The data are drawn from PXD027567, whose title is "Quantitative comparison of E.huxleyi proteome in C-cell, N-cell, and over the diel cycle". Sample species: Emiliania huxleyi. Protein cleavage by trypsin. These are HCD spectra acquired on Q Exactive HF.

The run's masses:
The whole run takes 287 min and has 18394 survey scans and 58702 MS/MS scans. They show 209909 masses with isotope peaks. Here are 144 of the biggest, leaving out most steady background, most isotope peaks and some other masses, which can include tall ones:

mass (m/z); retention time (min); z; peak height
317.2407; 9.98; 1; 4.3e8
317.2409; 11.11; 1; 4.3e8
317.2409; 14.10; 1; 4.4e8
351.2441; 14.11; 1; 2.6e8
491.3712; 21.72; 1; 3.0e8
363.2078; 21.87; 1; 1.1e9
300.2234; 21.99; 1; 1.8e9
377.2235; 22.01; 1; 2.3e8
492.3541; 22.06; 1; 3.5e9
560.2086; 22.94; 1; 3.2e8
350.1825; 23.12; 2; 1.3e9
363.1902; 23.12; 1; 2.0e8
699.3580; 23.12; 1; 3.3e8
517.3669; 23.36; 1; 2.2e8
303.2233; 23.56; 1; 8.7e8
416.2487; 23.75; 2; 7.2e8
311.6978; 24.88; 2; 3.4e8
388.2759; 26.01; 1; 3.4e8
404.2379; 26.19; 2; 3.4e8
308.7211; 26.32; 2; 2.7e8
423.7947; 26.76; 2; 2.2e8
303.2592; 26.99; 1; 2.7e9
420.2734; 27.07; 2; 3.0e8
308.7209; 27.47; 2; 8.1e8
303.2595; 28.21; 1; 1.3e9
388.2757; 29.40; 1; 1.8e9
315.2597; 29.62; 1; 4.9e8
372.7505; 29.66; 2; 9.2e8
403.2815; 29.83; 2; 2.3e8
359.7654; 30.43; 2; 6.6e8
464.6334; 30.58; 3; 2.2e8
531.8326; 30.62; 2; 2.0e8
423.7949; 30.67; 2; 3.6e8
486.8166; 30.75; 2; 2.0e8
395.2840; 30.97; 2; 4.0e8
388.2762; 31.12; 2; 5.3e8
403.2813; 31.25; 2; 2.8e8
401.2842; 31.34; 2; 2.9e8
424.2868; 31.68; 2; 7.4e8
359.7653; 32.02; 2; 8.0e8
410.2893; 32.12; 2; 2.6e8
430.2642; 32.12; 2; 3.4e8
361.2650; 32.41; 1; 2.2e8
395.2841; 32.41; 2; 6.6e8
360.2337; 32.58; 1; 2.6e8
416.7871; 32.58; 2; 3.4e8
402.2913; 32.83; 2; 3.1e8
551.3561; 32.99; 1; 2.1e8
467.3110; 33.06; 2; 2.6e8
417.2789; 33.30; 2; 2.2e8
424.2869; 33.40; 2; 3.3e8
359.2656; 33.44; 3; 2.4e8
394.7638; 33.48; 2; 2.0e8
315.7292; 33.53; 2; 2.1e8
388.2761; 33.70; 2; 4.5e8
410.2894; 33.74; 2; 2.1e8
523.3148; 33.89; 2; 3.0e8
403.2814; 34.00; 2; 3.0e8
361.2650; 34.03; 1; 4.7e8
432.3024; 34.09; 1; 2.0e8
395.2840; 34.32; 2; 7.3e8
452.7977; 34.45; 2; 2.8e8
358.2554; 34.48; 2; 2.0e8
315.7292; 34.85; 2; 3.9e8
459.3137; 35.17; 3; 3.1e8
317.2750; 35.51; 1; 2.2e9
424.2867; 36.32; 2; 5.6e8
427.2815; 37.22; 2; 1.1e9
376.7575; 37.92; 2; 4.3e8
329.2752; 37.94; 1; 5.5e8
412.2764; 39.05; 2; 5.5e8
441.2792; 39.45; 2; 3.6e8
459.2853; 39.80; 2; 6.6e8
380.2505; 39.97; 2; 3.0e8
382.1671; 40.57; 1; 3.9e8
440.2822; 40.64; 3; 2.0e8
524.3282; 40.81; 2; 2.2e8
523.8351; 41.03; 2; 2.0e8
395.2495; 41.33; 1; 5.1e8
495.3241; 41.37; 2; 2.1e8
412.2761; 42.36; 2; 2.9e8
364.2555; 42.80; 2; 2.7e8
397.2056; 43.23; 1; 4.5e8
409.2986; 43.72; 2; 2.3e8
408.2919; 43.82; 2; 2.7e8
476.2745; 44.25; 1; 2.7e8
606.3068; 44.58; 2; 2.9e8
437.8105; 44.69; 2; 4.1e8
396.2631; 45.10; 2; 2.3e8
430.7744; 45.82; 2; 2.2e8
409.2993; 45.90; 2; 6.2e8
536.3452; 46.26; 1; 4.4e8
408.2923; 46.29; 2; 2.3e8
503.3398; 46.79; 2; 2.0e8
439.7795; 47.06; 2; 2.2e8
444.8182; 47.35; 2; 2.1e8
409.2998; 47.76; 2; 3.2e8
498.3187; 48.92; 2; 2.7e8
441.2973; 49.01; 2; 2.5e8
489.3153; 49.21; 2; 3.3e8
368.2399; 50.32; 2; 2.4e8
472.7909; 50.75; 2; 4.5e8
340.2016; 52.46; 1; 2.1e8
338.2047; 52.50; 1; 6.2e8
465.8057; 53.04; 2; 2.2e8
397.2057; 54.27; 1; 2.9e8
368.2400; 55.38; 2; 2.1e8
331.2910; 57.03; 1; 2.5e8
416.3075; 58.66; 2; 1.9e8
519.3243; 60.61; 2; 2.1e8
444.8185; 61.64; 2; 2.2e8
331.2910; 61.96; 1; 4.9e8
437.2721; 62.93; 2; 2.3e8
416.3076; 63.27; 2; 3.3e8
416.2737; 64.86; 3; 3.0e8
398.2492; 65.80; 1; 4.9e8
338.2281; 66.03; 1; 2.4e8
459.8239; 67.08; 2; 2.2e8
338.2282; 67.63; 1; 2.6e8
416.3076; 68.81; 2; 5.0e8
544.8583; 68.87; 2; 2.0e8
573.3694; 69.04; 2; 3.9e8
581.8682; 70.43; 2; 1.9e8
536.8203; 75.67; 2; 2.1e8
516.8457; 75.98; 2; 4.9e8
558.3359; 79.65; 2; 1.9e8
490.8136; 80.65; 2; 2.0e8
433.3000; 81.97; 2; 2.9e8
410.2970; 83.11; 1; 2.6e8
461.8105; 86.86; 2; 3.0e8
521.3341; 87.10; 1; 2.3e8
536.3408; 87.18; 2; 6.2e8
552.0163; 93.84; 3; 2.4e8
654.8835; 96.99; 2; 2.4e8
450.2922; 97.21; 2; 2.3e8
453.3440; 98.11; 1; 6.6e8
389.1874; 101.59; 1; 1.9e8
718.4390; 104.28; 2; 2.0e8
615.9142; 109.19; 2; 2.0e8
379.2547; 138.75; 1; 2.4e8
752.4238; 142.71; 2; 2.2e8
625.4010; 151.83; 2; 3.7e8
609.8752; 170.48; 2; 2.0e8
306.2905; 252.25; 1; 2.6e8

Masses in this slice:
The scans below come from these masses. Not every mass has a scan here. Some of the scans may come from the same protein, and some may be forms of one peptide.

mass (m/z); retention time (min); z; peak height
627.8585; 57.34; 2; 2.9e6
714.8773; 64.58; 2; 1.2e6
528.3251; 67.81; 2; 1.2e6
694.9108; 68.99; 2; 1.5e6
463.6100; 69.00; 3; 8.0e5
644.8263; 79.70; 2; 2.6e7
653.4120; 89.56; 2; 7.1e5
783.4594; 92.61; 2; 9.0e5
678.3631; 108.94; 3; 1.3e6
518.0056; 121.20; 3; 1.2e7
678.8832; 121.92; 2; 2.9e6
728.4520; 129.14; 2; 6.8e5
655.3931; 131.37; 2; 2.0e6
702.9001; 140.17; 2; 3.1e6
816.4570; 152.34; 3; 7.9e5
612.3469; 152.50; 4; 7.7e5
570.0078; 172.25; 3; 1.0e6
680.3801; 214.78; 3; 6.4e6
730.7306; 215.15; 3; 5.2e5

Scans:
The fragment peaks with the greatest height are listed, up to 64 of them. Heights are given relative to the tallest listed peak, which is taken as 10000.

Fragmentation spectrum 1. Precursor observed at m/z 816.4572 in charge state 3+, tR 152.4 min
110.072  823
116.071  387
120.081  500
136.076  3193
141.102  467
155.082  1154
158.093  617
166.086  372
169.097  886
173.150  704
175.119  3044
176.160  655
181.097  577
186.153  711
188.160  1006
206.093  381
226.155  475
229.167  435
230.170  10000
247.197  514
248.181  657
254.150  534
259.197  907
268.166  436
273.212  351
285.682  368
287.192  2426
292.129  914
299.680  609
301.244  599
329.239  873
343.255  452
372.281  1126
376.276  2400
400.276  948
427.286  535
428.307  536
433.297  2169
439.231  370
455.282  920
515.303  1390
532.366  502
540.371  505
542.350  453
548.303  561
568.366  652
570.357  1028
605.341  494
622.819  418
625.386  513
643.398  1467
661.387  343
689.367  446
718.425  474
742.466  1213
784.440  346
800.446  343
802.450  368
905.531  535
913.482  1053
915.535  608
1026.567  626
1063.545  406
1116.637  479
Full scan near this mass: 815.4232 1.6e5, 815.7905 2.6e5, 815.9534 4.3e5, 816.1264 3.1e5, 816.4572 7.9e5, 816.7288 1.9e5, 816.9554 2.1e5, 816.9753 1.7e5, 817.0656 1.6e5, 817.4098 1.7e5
Marked peaks: 110.072: immonium H; 136.076: immonium Y; 230.170: tag ion; 254.150: PGV internal; 285.682: y3++; 301.244: a1; 329.239: b1; 376.276: y1; 428.307: b2; 433.297: y2; 542.350: b3; 570.357: y3; 625.386: b4-H2O; 643.398: b4; 742.466: b5; 800.446: y5; 905.531: b6
What it could be:
* [TMT6plex]-VVNTVYQ[Deamidated]VM[Oxidation]PGVLTEHGK[TMT6plex] with an M+1 precursor (prob. 60%)
* [TMT6plex]-VVNTVYQVM[Oxidation]PGVLTEHGK[TMT6plex] with an M+2 precursor (prob. 25%)
The extra dalton could be deamidation or an isotope peak.

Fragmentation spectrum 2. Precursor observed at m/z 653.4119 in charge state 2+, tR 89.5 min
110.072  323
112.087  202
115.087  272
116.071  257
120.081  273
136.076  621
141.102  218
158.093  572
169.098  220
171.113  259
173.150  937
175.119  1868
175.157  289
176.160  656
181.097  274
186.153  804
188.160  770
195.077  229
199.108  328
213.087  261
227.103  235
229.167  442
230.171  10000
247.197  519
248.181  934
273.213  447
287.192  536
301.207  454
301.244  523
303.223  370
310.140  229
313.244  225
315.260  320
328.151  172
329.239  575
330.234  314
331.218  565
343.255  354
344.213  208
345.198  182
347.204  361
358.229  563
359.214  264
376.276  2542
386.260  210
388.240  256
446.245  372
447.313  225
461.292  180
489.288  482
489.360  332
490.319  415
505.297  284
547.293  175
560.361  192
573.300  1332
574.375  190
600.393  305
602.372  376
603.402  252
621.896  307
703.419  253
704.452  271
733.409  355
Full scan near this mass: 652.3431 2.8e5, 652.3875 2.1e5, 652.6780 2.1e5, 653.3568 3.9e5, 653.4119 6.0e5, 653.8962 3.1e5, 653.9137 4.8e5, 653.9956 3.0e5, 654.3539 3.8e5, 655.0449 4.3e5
Marked peaks: 230.171: tag ion; 303.223: a1; 331.218: b1; 344.213: y4-NH3++; 376.276: y1; 388.240: b2; 461.292: a3; 489.288: b3; 490.319: y2; 574.375: a4; 602.372: b4; 603.402: y3; 703.419: b5; 704.452: y4
What it could be:
* [TMT6plex]-TGTLTLNK[TMT6plex] (prob. 99%)

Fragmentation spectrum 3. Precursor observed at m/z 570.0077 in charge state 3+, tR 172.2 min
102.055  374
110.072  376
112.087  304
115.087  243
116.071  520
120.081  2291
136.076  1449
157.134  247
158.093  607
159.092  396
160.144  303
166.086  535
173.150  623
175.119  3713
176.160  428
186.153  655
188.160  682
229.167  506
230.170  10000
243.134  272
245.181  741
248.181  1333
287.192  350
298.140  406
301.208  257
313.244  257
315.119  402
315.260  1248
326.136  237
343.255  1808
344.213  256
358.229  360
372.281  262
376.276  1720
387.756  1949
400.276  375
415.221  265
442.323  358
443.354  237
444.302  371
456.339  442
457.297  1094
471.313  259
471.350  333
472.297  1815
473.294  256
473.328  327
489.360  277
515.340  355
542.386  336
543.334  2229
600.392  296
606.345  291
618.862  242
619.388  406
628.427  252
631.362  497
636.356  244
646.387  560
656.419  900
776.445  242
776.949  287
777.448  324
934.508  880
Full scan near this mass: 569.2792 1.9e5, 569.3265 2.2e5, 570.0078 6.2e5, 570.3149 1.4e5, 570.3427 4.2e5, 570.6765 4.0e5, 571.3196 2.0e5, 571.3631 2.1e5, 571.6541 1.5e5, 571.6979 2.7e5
Marked peaks: 102.055: immonium E; 112.087: immonium R-NH3; 136.076: immonium Y; 158.093: y1-NH3; 175.119: y1; 230.170: tag ion; 315.260: a1; 343.255: b1; 387.756: y4++; 444.302: a2; 472.297: b2; 515.340: a3; 543.334: b3; 600.392: K[TMT6plex]LE internal; 618.862: y8++; 628.427: a4; 636.356: YDK[TMT6plex] internal; 646.387: b7++; 656.419: b4; 934.508: b6
What it could be:
* [TMT6plex]-LEAIYDK[TMT6plex]LER (prob. 99%)

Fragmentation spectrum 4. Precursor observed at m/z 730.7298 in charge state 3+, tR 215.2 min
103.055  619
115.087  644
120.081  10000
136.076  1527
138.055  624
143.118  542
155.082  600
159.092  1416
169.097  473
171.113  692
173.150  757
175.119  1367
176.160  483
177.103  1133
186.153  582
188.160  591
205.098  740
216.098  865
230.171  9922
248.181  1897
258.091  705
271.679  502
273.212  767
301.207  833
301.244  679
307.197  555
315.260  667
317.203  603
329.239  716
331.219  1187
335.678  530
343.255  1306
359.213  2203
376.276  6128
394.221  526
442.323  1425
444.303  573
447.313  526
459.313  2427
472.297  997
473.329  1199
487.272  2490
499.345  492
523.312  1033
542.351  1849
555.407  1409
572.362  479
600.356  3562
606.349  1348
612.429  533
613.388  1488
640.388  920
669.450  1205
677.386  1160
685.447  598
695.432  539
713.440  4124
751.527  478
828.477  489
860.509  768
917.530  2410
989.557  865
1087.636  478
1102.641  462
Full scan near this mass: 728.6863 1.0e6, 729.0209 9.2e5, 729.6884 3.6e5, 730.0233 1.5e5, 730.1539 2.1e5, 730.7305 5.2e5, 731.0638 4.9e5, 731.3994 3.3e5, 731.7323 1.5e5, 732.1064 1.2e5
Marked peaks: 120.081: immonium F; 230.171: tag ion; 273.212: a1; 301.207: b1; 335.678: y3++; 376.276: y1; 459.313: y2-CH4SO; 487.272: b3; 523.312: y2; 572.362: a4; 600.356: b4; 606.349: y3-CH4SO; 677.386: y4-CH4SO; 685.447: a5; 695.432: b5-H2O; 713.440: b5; 860.509: b6; 917.530: b7; 1087.636: b9
What it could be:
* [TMT6plex]-AGELLFGLGFSQAM[Oxidation]M[Oxidation]K[TMT6plex] (prob. 99%)

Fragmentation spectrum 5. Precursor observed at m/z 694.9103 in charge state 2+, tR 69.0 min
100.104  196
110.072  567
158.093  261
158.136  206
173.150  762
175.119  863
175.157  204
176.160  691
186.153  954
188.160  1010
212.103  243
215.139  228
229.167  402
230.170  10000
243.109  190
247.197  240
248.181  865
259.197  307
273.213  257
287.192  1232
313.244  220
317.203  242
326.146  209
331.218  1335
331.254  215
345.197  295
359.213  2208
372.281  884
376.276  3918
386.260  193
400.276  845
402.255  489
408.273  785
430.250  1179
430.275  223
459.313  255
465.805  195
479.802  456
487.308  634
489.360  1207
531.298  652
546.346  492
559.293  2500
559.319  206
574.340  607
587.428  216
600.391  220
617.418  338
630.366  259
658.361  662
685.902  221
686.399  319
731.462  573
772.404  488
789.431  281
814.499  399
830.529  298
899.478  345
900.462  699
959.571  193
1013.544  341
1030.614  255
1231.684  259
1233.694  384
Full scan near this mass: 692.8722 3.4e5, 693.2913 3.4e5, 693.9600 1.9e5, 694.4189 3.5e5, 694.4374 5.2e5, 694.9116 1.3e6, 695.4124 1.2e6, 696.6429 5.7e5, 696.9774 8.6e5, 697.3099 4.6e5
Marked peaks: 230.170: tag ion; 331.218: a1; 359.213: b1; 376.276: y1; 402.255: a2; 430.250: b2; 489.360: y2; 531.298: a3; 559.293: b3; 600.391: y3-NH3; 617.418: y3; 630.366: a4; 658.361: b4; 685.902: parent-H2O++; 686.399: parent-NH3++; 731.462: y4; 772.404: b5; 830.529: y5; 900.462: b6; 959.571: y6; 1013.544: b7; 1030.614: y7
What it could be:
* [TMT6plex]-EAEVNQLK[TMT6plex] (prob. 99%)

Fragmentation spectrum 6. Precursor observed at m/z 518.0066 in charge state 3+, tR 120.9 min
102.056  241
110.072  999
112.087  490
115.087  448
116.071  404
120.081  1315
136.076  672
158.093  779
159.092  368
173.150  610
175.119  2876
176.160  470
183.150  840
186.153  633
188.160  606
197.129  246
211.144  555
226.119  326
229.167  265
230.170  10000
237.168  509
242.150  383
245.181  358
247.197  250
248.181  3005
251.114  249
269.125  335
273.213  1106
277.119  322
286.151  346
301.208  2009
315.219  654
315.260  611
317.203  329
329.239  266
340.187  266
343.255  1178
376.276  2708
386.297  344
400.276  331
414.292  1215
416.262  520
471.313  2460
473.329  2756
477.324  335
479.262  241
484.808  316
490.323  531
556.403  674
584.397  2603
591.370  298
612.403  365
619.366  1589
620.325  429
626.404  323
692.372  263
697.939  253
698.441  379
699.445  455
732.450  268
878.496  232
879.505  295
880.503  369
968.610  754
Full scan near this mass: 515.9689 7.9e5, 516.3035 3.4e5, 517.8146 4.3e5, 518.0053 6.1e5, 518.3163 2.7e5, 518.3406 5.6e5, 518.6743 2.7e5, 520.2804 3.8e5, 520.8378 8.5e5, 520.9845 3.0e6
Marked peaks: 102.056: immonium E; 112.087: immonium R-NH3; 230.170: tag ion; 237.168: y2++; 273.213: a1; 301.208: b1; 315.219: y3++; 340.187: PLE internal; 376.276: y1; 386.297: a2; 414.292: b2; 471.313: b3; 473.329: y2; 484.808: y6++; 556.403: a4; 584.397: b4; 612.403: y3-NH3; 626.404: y9++; 968.610: y6
What it could be:
* [TMT6plex]-ALGLPLERPK[TMT6plex] (prob. 99%)

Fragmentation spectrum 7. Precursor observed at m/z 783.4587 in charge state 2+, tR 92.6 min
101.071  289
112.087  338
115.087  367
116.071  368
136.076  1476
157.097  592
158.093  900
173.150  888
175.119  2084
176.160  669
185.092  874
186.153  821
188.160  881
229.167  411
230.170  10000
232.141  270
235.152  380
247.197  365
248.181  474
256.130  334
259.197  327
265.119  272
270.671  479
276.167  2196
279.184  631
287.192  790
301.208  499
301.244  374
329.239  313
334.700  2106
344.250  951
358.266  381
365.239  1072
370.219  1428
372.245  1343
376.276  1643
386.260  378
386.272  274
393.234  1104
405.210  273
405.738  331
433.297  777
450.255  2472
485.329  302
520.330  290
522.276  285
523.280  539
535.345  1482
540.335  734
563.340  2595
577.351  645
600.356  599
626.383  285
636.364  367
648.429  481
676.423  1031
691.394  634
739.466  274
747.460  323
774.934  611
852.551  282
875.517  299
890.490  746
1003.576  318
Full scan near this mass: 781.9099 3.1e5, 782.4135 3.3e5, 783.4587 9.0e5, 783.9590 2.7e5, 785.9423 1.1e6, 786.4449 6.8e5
Marked peaks: 101.071: immonium Q; 136.076: immonium Y; 230.170: tag ion; 358.266: y1-H2O; 365.239: a1; 376.276: y1; 393.234: b1; 433.297: y2; 450.255: b2; 520.330: y3; 535.345: a3; 563.340: b3; 577.351: y4; 648.429: a4; 676.423: b4; 691.394: y5; 747.460: b5; 875.517: b6; 890.490: y7; 1003.576: y8
What it could be:
* [TMT6plex]-YGLIAQNGSGK[TMT6plex] (prob. 99%)

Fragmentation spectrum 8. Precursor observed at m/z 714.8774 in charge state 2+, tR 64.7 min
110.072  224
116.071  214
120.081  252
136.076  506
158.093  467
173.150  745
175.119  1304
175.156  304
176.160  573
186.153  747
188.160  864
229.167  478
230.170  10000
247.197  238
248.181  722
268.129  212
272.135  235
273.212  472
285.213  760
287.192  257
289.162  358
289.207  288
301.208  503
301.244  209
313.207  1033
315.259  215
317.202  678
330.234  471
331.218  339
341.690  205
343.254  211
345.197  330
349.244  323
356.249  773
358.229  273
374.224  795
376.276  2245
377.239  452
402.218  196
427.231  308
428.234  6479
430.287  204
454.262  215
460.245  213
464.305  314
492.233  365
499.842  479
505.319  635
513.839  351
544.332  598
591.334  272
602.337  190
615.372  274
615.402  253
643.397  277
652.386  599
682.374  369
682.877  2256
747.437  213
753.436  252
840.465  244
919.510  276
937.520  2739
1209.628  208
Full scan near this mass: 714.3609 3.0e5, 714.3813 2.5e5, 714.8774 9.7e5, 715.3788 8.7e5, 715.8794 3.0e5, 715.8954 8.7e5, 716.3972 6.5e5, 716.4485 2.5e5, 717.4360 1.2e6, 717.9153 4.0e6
Marked peaks: 120.081: immonium F; 230.170: tag ion; 376.276: y1; 428.234: b2-CH4SO; 492.233: b2; 505.319: y2; 652.386: y3; 682.877: parent-CH4SO++; 753.436: y4; 840.465: y5; 919.510: y6-H2O; 937.520: y6
What it could be:
* [TMT6plex]-M[Oxidation]DPSTFEK[TMT6plex] (prob. 95%)

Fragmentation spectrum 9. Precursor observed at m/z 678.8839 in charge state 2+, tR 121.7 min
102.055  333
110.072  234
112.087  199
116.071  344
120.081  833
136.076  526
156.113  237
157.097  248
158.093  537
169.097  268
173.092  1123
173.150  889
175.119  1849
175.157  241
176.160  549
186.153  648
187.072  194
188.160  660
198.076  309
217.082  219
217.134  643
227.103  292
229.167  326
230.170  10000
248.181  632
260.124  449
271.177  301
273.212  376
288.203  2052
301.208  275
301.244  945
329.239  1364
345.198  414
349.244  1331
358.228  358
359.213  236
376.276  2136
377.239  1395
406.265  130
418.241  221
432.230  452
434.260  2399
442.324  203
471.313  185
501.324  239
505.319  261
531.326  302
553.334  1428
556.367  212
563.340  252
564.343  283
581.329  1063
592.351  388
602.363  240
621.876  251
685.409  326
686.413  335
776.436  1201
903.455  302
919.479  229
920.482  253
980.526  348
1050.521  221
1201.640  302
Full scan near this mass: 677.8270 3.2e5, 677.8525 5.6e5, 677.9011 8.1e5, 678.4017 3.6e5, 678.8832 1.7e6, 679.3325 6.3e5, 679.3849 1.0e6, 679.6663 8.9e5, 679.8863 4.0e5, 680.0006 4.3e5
Marked peaks: 102.055: immonium E; 120.081: immonium F; 230.170: tag ion; 349.244: a1; 376.276: y1; 377.239: b1; 406.265: a2; 434.260: b2; 505.319: y2; 553.334: a3; 581.329: b3; 592.351: y3; 776.436: y5; 980.526: y7
What it could be:
* [TMT6plex]-FGFPSSEK[TMT6plex] (prob. 80%)

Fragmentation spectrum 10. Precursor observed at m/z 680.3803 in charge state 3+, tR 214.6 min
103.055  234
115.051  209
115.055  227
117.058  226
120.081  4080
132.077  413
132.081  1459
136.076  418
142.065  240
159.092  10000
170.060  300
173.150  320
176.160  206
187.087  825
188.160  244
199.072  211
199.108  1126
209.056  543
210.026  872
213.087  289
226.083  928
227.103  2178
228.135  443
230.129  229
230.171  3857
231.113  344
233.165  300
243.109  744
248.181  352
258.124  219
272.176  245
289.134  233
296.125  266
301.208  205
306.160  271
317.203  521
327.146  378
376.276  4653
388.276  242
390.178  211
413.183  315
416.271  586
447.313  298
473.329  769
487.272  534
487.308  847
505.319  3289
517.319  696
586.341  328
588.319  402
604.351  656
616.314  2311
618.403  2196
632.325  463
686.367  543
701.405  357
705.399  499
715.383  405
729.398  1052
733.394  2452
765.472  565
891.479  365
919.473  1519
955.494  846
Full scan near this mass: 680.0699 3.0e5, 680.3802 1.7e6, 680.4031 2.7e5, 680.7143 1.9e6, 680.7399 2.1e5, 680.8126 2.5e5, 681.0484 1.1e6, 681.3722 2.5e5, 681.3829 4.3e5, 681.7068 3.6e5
Marked peaks: 120.081: immonium F; 159.092: immonium W; 228.135: IN internal; 230.171: tag ion; 243.109: NQ internal; 317.203: b1; 376.276: y1; 388.276: a2; 390.178: NQF internal; 416.271: b2; 487.308: y2-H2O; 505.319: y2; 517.319: b3; 586.341: b4-H2O; 604.351: b4; 618.403: y3; 705.399: a5; 715.383: b5-H2O; 733.394: b5; 765.472: y4; 891.479: a6; 919.473: b6
What it could be:
* [TMT6plex]-SVTSEWINQFIEK[TMT6plex] (prob. 99%)

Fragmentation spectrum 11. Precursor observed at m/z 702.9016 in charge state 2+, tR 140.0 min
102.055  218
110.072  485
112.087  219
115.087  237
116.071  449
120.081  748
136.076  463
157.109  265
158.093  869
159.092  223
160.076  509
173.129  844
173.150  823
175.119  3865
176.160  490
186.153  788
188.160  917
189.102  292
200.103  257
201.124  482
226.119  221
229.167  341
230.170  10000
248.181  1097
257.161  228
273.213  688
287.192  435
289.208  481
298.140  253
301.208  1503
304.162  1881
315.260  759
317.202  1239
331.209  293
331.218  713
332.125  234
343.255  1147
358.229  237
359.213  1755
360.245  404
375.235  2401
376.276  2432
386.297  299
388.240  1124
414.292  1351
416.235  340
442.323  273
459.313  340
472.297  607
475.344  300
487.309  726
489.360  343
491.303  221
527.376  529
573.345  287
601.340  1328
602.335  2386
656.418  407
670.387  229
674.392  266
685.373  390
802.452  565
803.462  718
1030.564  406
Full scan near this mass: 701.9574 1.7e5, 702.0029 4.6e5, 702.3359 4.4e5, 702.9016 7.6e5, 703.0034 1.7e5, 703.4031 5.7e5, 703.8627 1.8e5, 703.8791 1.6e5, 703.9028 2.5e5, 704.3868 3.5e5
Marked peaks: 112.087: immonium R-NH3; 157.109: y1-H2O; 158.093: y1-NH3; 175.119: y1; 230.170: tag ion; 257.161: y2-NH3; 289.208: a1; 317.202: b1; 360.245: a2; 375.235: y3; 388.240: b2; 459.313: a3; 487.309: b3; 602.335: b4; 685.373: b5-H2O; 802.452: b6; 803.462: y7; 1030.564: b8
What it could be:
* [TMT6plex]-SAVDTVIDTVR (prob. 99%)

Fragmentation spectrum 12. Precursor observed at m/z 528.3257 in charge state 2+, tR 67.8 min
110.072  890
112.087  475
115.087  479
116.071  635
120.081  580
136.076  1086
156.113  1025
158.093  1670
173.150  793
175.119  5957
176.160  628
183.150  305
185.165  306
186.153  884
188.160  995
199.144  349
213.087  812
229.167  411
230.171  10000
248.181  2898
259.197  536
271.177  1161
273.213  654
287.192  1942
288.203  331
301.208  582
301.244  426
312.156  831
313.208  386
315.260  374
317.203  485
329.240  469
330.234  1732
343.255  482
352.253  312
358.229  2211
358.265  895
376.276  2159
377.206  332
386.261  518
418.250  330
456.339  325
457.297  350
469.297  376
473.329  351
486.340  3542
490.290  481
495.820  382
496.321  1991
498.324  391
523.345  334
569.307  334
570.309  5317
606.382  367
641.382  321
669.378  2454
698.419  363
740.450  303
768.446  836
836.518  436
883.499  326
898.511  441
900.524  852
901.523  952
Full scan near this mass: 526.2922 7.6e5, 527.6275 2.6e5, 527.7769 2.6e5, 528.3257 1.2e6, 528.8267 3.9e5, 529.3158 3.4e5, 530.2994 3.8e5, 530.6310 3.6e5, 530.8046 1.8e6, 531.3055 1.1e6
Marked peaks: 112.087: immonium R-NH3; 158.093: y1-NH3; 175.119: y1; 230.171: tag ion; 259.197: a1; 271.177: y2-NH3; 287.192: b1; 288.203: y2; 312.156: PDV internal; 330.234: a2; 358.229: b2; 486.340: y4; 570.309: b4; 641.382: a5; 669.378: b5; 698.419: y6; 740.450: a6; 768.446: b6
What it could be:
* [TMT6plex]-GAPDVVLR (prob. 99%)

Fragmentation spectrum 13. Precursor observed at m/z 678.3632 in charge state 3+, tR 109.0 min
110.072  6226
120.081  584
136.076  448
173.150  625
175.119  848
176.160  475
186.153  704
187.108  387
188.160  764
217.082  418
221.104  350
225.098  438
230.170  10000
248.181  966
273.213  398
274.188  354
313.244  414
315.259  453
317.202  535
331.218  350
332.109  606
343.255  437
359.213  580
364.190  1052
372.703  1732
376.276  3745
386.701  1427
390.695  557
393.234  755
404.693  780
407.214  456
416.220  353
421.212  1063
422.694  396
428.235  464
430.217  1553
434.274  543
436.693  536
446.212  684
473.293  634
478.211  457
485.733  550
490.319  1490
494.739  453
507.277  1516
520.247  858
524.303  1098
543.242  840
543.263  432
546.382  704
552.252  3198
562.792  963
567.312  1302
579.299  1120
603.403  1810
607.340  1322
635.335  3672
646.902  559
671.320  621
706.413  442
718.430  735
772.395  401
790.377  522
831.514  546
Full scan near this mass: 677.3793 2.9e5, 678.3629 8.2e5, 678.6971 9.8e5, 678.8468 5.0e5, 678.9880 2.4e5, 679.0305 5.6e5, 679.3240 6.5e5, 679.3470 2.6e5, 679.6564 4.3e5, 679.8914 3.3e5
Marked peaks: 110.072: immonium H; 136.076: immonium Y; 217.082: SE internal; 225.098: HS internal; 230.170: tag ion; 332.109: SED internal; 376.276: y1; 386.701: b4++; 393.234: b1; 421.212: b5-H2O++; 430.217: b5++; 473.293: y2-NH3; 485.733: b6-H2O++; 490.319: y2; 494.739: b6++; 507.277: b2; 543.242: b7-H2O++; 552.252: b7++; 603.403: y3; 607.340: a3; 635.335: b3; 718.430: y4; 772.395: b4; 831.514: y5
What it could be:
* [TMT6plex]-YNQHSEDVLDLNK[TMT6plex] (prob. 99%)

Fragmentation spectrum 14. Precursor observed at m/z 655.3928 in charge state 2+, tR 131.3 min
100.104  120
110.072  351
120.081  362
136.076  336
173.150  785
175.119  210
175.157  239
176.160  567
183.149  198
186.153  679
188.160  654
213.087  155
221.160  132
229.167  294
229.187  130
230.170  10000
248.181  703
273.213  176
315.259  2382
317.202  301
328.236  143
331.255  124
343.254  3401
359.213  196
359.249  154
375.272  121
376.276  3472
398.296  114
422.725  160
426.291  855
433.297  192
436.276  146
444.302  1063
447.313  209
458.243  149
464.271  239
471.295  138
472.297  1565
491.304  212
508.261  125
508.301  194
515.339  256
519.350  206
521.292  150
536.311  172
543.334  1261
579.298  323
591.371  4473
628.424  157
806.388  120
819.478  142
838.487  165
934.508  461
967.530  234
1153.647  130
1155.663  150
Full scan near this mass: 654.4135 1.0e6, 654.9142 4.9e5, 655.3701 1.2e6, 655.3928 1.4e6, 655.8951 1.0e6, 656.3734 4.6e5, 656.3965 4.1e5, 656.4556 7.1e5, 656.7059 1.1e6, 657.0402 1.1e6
Compared with scan 3, this peptide measures about 398.23 Da lighter. The peaks in common include scan 3's b1, b2, b3 and b6.
Marked peaks: 136.076: immonium Y; 230.170: tag ion; 315.259: a1; 343.254: b1; 359.249: y1-NH3; 376.276: y1; 444.302: a2; 472.297: b2; 491.304: y2; 515.339: a3; 543.334: b3; 819.478: b5; 838.487: y5; 934.508: b6; 967.530: y6
What it could be:
* [TMT6plex]-LEAIYDK[TMT6plex] (prob. 60%)

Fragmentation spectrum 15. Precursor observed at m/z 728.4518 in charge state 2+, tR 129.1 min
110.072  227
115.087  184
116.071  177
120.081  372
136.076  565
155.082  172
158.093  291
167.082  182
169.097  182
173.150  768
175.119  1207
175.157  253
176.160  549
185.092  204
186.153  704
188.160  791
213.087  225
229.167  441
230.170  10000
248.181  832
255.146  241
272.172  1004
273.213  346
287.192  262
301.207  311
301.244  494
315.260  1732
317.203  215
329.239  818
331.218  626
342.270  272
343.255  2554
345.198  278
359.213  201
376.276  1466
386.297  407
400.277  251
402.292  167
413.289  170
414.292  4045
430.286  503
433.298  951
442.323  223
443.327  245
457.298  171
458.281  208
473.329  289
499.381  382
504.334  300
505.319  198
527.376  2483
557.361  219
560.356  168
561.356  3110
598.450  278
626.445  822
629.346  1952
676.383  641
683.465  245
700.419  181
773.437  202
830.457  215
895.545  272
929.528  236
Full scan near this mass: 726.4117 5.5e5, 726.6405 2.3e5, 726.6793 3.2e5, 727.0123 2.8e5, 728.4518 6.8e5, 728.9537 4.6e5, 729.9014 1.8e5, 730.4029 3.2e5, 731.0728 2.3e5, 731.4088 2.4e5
Marked peaks: 155.082: GP internal; 185.092: PN[Deamidated]-CO internal; 213.087: PN[Deamidated] internal; 230.170: tag ion; 315.260: a1; 343.255: b1; 376.276: y1; 386.297: a2; 414.292: b2; 433.298: y2; 499.381: a3; 504.334: y3; 527.376: b3; 561.356: y4; 598.450: a4; 626.445: b4; 676.383: y5; 683.465: b5; 773.437: y6; 830.457: y7; 895.545: b7; 929.528: y8
What it could be:
* [TMT6plex]-IALVGPN[Deamidated]GAGK[TMT6plex] (prob. 50%)
* [TMT6plex]-IAIVGPN[Deamidated]GAGK[TMT6plex] (prob. 50%)
Leucine and isoleucine cannot be told apart here.

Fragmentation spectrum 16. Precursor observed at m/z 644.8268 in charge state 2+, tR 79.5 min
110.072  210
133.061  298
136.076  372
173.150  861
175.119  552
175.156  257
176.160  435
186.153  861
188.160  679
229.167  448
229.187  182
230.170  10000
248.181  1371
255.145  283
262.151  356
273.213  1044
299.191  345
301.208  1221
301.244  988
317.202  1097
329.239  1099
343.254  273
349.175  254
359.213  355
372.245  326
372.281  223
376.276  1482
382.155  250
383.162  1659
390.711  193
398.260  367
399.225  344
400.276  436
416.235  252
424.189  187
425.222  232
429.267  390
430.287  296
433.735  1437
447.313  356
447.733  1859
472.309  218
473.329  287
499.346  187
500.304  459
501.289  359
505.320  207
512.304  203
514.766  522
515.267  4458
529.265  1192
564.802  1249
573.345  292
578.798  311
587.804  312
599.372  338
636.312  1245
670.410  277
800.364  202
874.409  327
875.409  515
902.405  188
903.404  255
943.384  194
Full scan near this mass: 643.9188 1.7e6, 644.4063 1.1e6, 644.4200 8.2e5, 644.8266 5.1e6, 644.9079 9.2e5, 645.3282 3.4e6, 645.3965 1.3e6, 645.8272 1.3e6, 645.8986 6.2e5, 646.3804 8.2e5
Marked peaks: none
What it could be: no reliable match

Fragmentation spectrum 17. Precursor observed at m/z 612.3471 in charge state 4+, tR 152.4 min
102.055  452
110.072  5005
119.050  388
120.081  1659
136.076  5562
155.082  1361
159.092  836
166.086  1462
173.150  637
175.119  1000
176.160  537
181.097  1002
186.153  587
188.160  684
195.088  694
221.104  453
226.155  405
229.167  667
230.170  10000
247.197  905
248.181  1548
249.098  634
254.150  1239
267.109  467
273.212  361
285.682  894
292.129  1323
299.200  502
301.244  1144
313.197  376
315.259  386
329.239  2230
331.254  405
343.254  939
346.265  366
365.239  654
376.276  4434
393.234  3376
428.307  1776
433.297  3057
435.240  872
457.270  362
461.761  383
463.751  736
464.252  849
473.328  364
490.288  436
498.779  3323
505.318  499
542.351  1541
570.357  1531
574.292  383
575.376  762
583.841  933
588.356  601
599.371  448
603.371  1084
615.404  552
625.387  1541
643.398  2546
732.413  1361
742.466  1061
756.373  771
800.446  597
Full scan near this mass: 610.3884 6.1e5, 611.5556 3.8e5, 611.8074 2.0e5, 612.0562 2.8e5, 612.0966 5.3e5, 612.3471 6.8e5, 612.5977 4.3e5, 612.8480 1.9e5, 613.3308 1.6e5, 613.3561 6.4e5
Marked peaks: 102.055: immonium E; 110.072: immonium H; 136.076: immonium Y; 155.082: PG internal; 195.088: HG internal; 230.170: tag ion; 249.098: EH-H2O internal; 254.150: PGV internal; 267.109: EH internal; 285.682: y3++; 292.129: YQ internal; 301.244: a1; 329.239: b1; 376.276: y1; 428.307: b2; 433.297: y2; 457.270: y6++; 542.351: b3; 570.357: y3; 583.841: y9++; 615.404: a4; 625.387: b4-H2O; 643.398: b4; 742.466: b5; 800.446: y5
What it could be:
* [TMT6plex]-VVNTVYQVM[Oxidation]PGVLTEHGK[TMT6plex] with an M+1 precursor (prob. 98%)

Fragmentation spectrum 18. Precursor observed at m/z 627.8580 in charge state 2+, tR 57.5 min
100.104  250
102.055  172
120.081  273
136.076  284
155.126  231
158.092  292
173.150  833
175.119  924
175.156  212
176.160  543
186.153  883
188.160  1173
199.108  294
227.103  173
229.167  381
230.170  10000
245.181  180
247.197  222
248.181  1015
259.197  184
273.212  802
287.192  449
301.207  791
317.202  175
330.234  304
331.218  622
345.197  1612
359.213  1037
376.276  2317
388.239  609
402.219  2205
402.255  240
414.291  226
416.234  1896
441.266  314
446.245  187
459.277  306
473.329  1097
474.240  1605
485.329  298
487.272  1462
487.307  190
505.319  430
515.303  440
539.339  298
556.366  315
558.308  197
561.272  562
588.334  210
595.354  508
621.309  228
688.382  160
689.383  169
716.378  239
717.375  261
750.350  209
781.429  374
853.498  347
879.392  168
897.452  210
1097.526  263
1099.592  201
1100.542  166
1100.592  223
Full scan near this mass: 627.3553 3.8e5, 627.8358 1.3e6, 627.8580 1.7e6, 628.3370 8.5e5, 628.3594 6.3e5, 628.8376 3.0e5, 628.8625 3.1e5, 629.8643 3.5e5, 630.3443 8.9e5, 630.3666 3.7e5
Marked peaks: 136.076: immonium Y; 230.170: tag ion; 259.197: a1; 287.192: b1; 376.276: y1; 402.219: b2; 487.307: a3; 515.303: b3; 539.339: y2; 688.382: a5; 716.378: b5; 853.498: y5
What it could be:
* [TMT6plex]-GDINSYK[TMT6plex] (prob. 75%)

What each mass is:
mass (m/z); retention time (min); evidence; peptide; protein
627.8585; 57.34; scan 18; [TMT6plex]-GDINSYK[TMT6plex] (uncertain); ABC transporter protein (R1CZ91), if the peptide is right
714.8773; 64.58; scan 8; [TMT6plex]-M[Oxidation]DPSTFEK[TMT6plex]; ABC transporter protein (R1CZ91)
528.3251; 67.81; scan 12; [TMT6plex]-GAPDVVLR; Plasma membrane ATPase (R1DVT8)
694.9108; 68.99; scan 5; [TMT6plex]-EAEVNQLK[TMT6plex]; ABC transporter protein (R1CZ91)
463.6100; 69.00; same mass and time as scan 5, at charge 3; [TMT6plex]-EAEVNQLK[TMT6plex]; ABC transporter protein (R1CZ91)
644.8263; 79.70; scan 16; unassigned; -
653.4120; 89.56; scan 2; [TMT6plex]-TGTLTLNK[TMT6plex]; Plasma membrane ATPase (R1DVT8)
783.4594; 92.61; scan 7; [TMT6plex]-YGLIAQNGSGK[TMT6plex]; ABC transporter protein (R1CZ91)
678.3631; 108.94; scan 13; [TMT6plex]-YNQHSEDVLDLNK[TMT6plex]; ABC transporter protein (R1CZ91)
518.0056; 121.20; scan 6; [TMT6plex]-ALGLPLERPK[TMT6plex]; Citrate synthase (R1FBN4)
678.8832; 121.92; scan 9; [TMT6plex]-FGFPSSEK[TMT6plex] (uncertain); ABC transporter protein (R1CZ91), if the peptide is right
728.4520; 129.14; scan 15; [TMT6plex]-IALVGPN[Deamidated]GAGK[TMT6plex] (I or L uncertain); ABC transporter protein (R1CZ91)
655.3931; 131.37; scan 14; [TMT6plex]-LEAIYDK[TMT6plex] (uncertain); ABC transporter protein (R1CZ91), if the peptide is right
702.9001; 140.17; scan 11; [TMT6plex]-SAVDTVIDTVR; ABC transporter protein (R1CZ91)
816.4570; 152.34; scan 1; [TMT6plex]-VVNTVYQ[Deamidated]VM[Oxidation]PGVLTEHGK[TMT6plex] with an M+1 precursor (uncertain); Citrate synthase (R1FBN4)
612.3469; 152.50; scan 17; [TMT6plex]-VVNTVYQVM[Oxidation]PGVLTEHGK[TMT6plex] with an M+1 precursor; Citrate synthase (R1FBN4)
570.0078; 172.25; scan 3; [TMT6plex]-LEAIYDK[TMT6plex]LER; ABC transporter protein (R1CZ91)
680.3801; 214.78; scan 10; [TMT6plex]-SVTSEWINQFIEK[TMT6plex]; Citrate synthase (R1FBN4)
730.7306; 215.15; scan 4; [TMT6plex]-AGELLFGLGFSQAM[Oxidation]M[Oxidation]K[TMT6plex]; ABC transporter protein (R1CZ91)

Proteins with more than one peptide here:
- Scans 1, 6, 10 and 17: 3 peptides of Citrate synthase (EMIHUDRAFT_467883, R1FBN4). These scans cover residues 363-380 and 428-450 of its 456 residues.
- Scans 2 and 12: 2 peptides of Plasma membrane ATPase (EMIHUDRAFT_70025, R1DVT8). These scans cover residues 341-348 and 434-441 of its 933 residues.
- Scans 3, 4, 5, 7, 8, 11, 13 and 15: 8 peptides of ABC transporter protein (EMIHUDRAFT_68429, R1CZ91). These scans cover residues 18-28, 61-71, 95-112, 114-129, 232-239, 339-349 and 378-390 of its 543 residues. Scans 9, 14 and 18 may belong here too.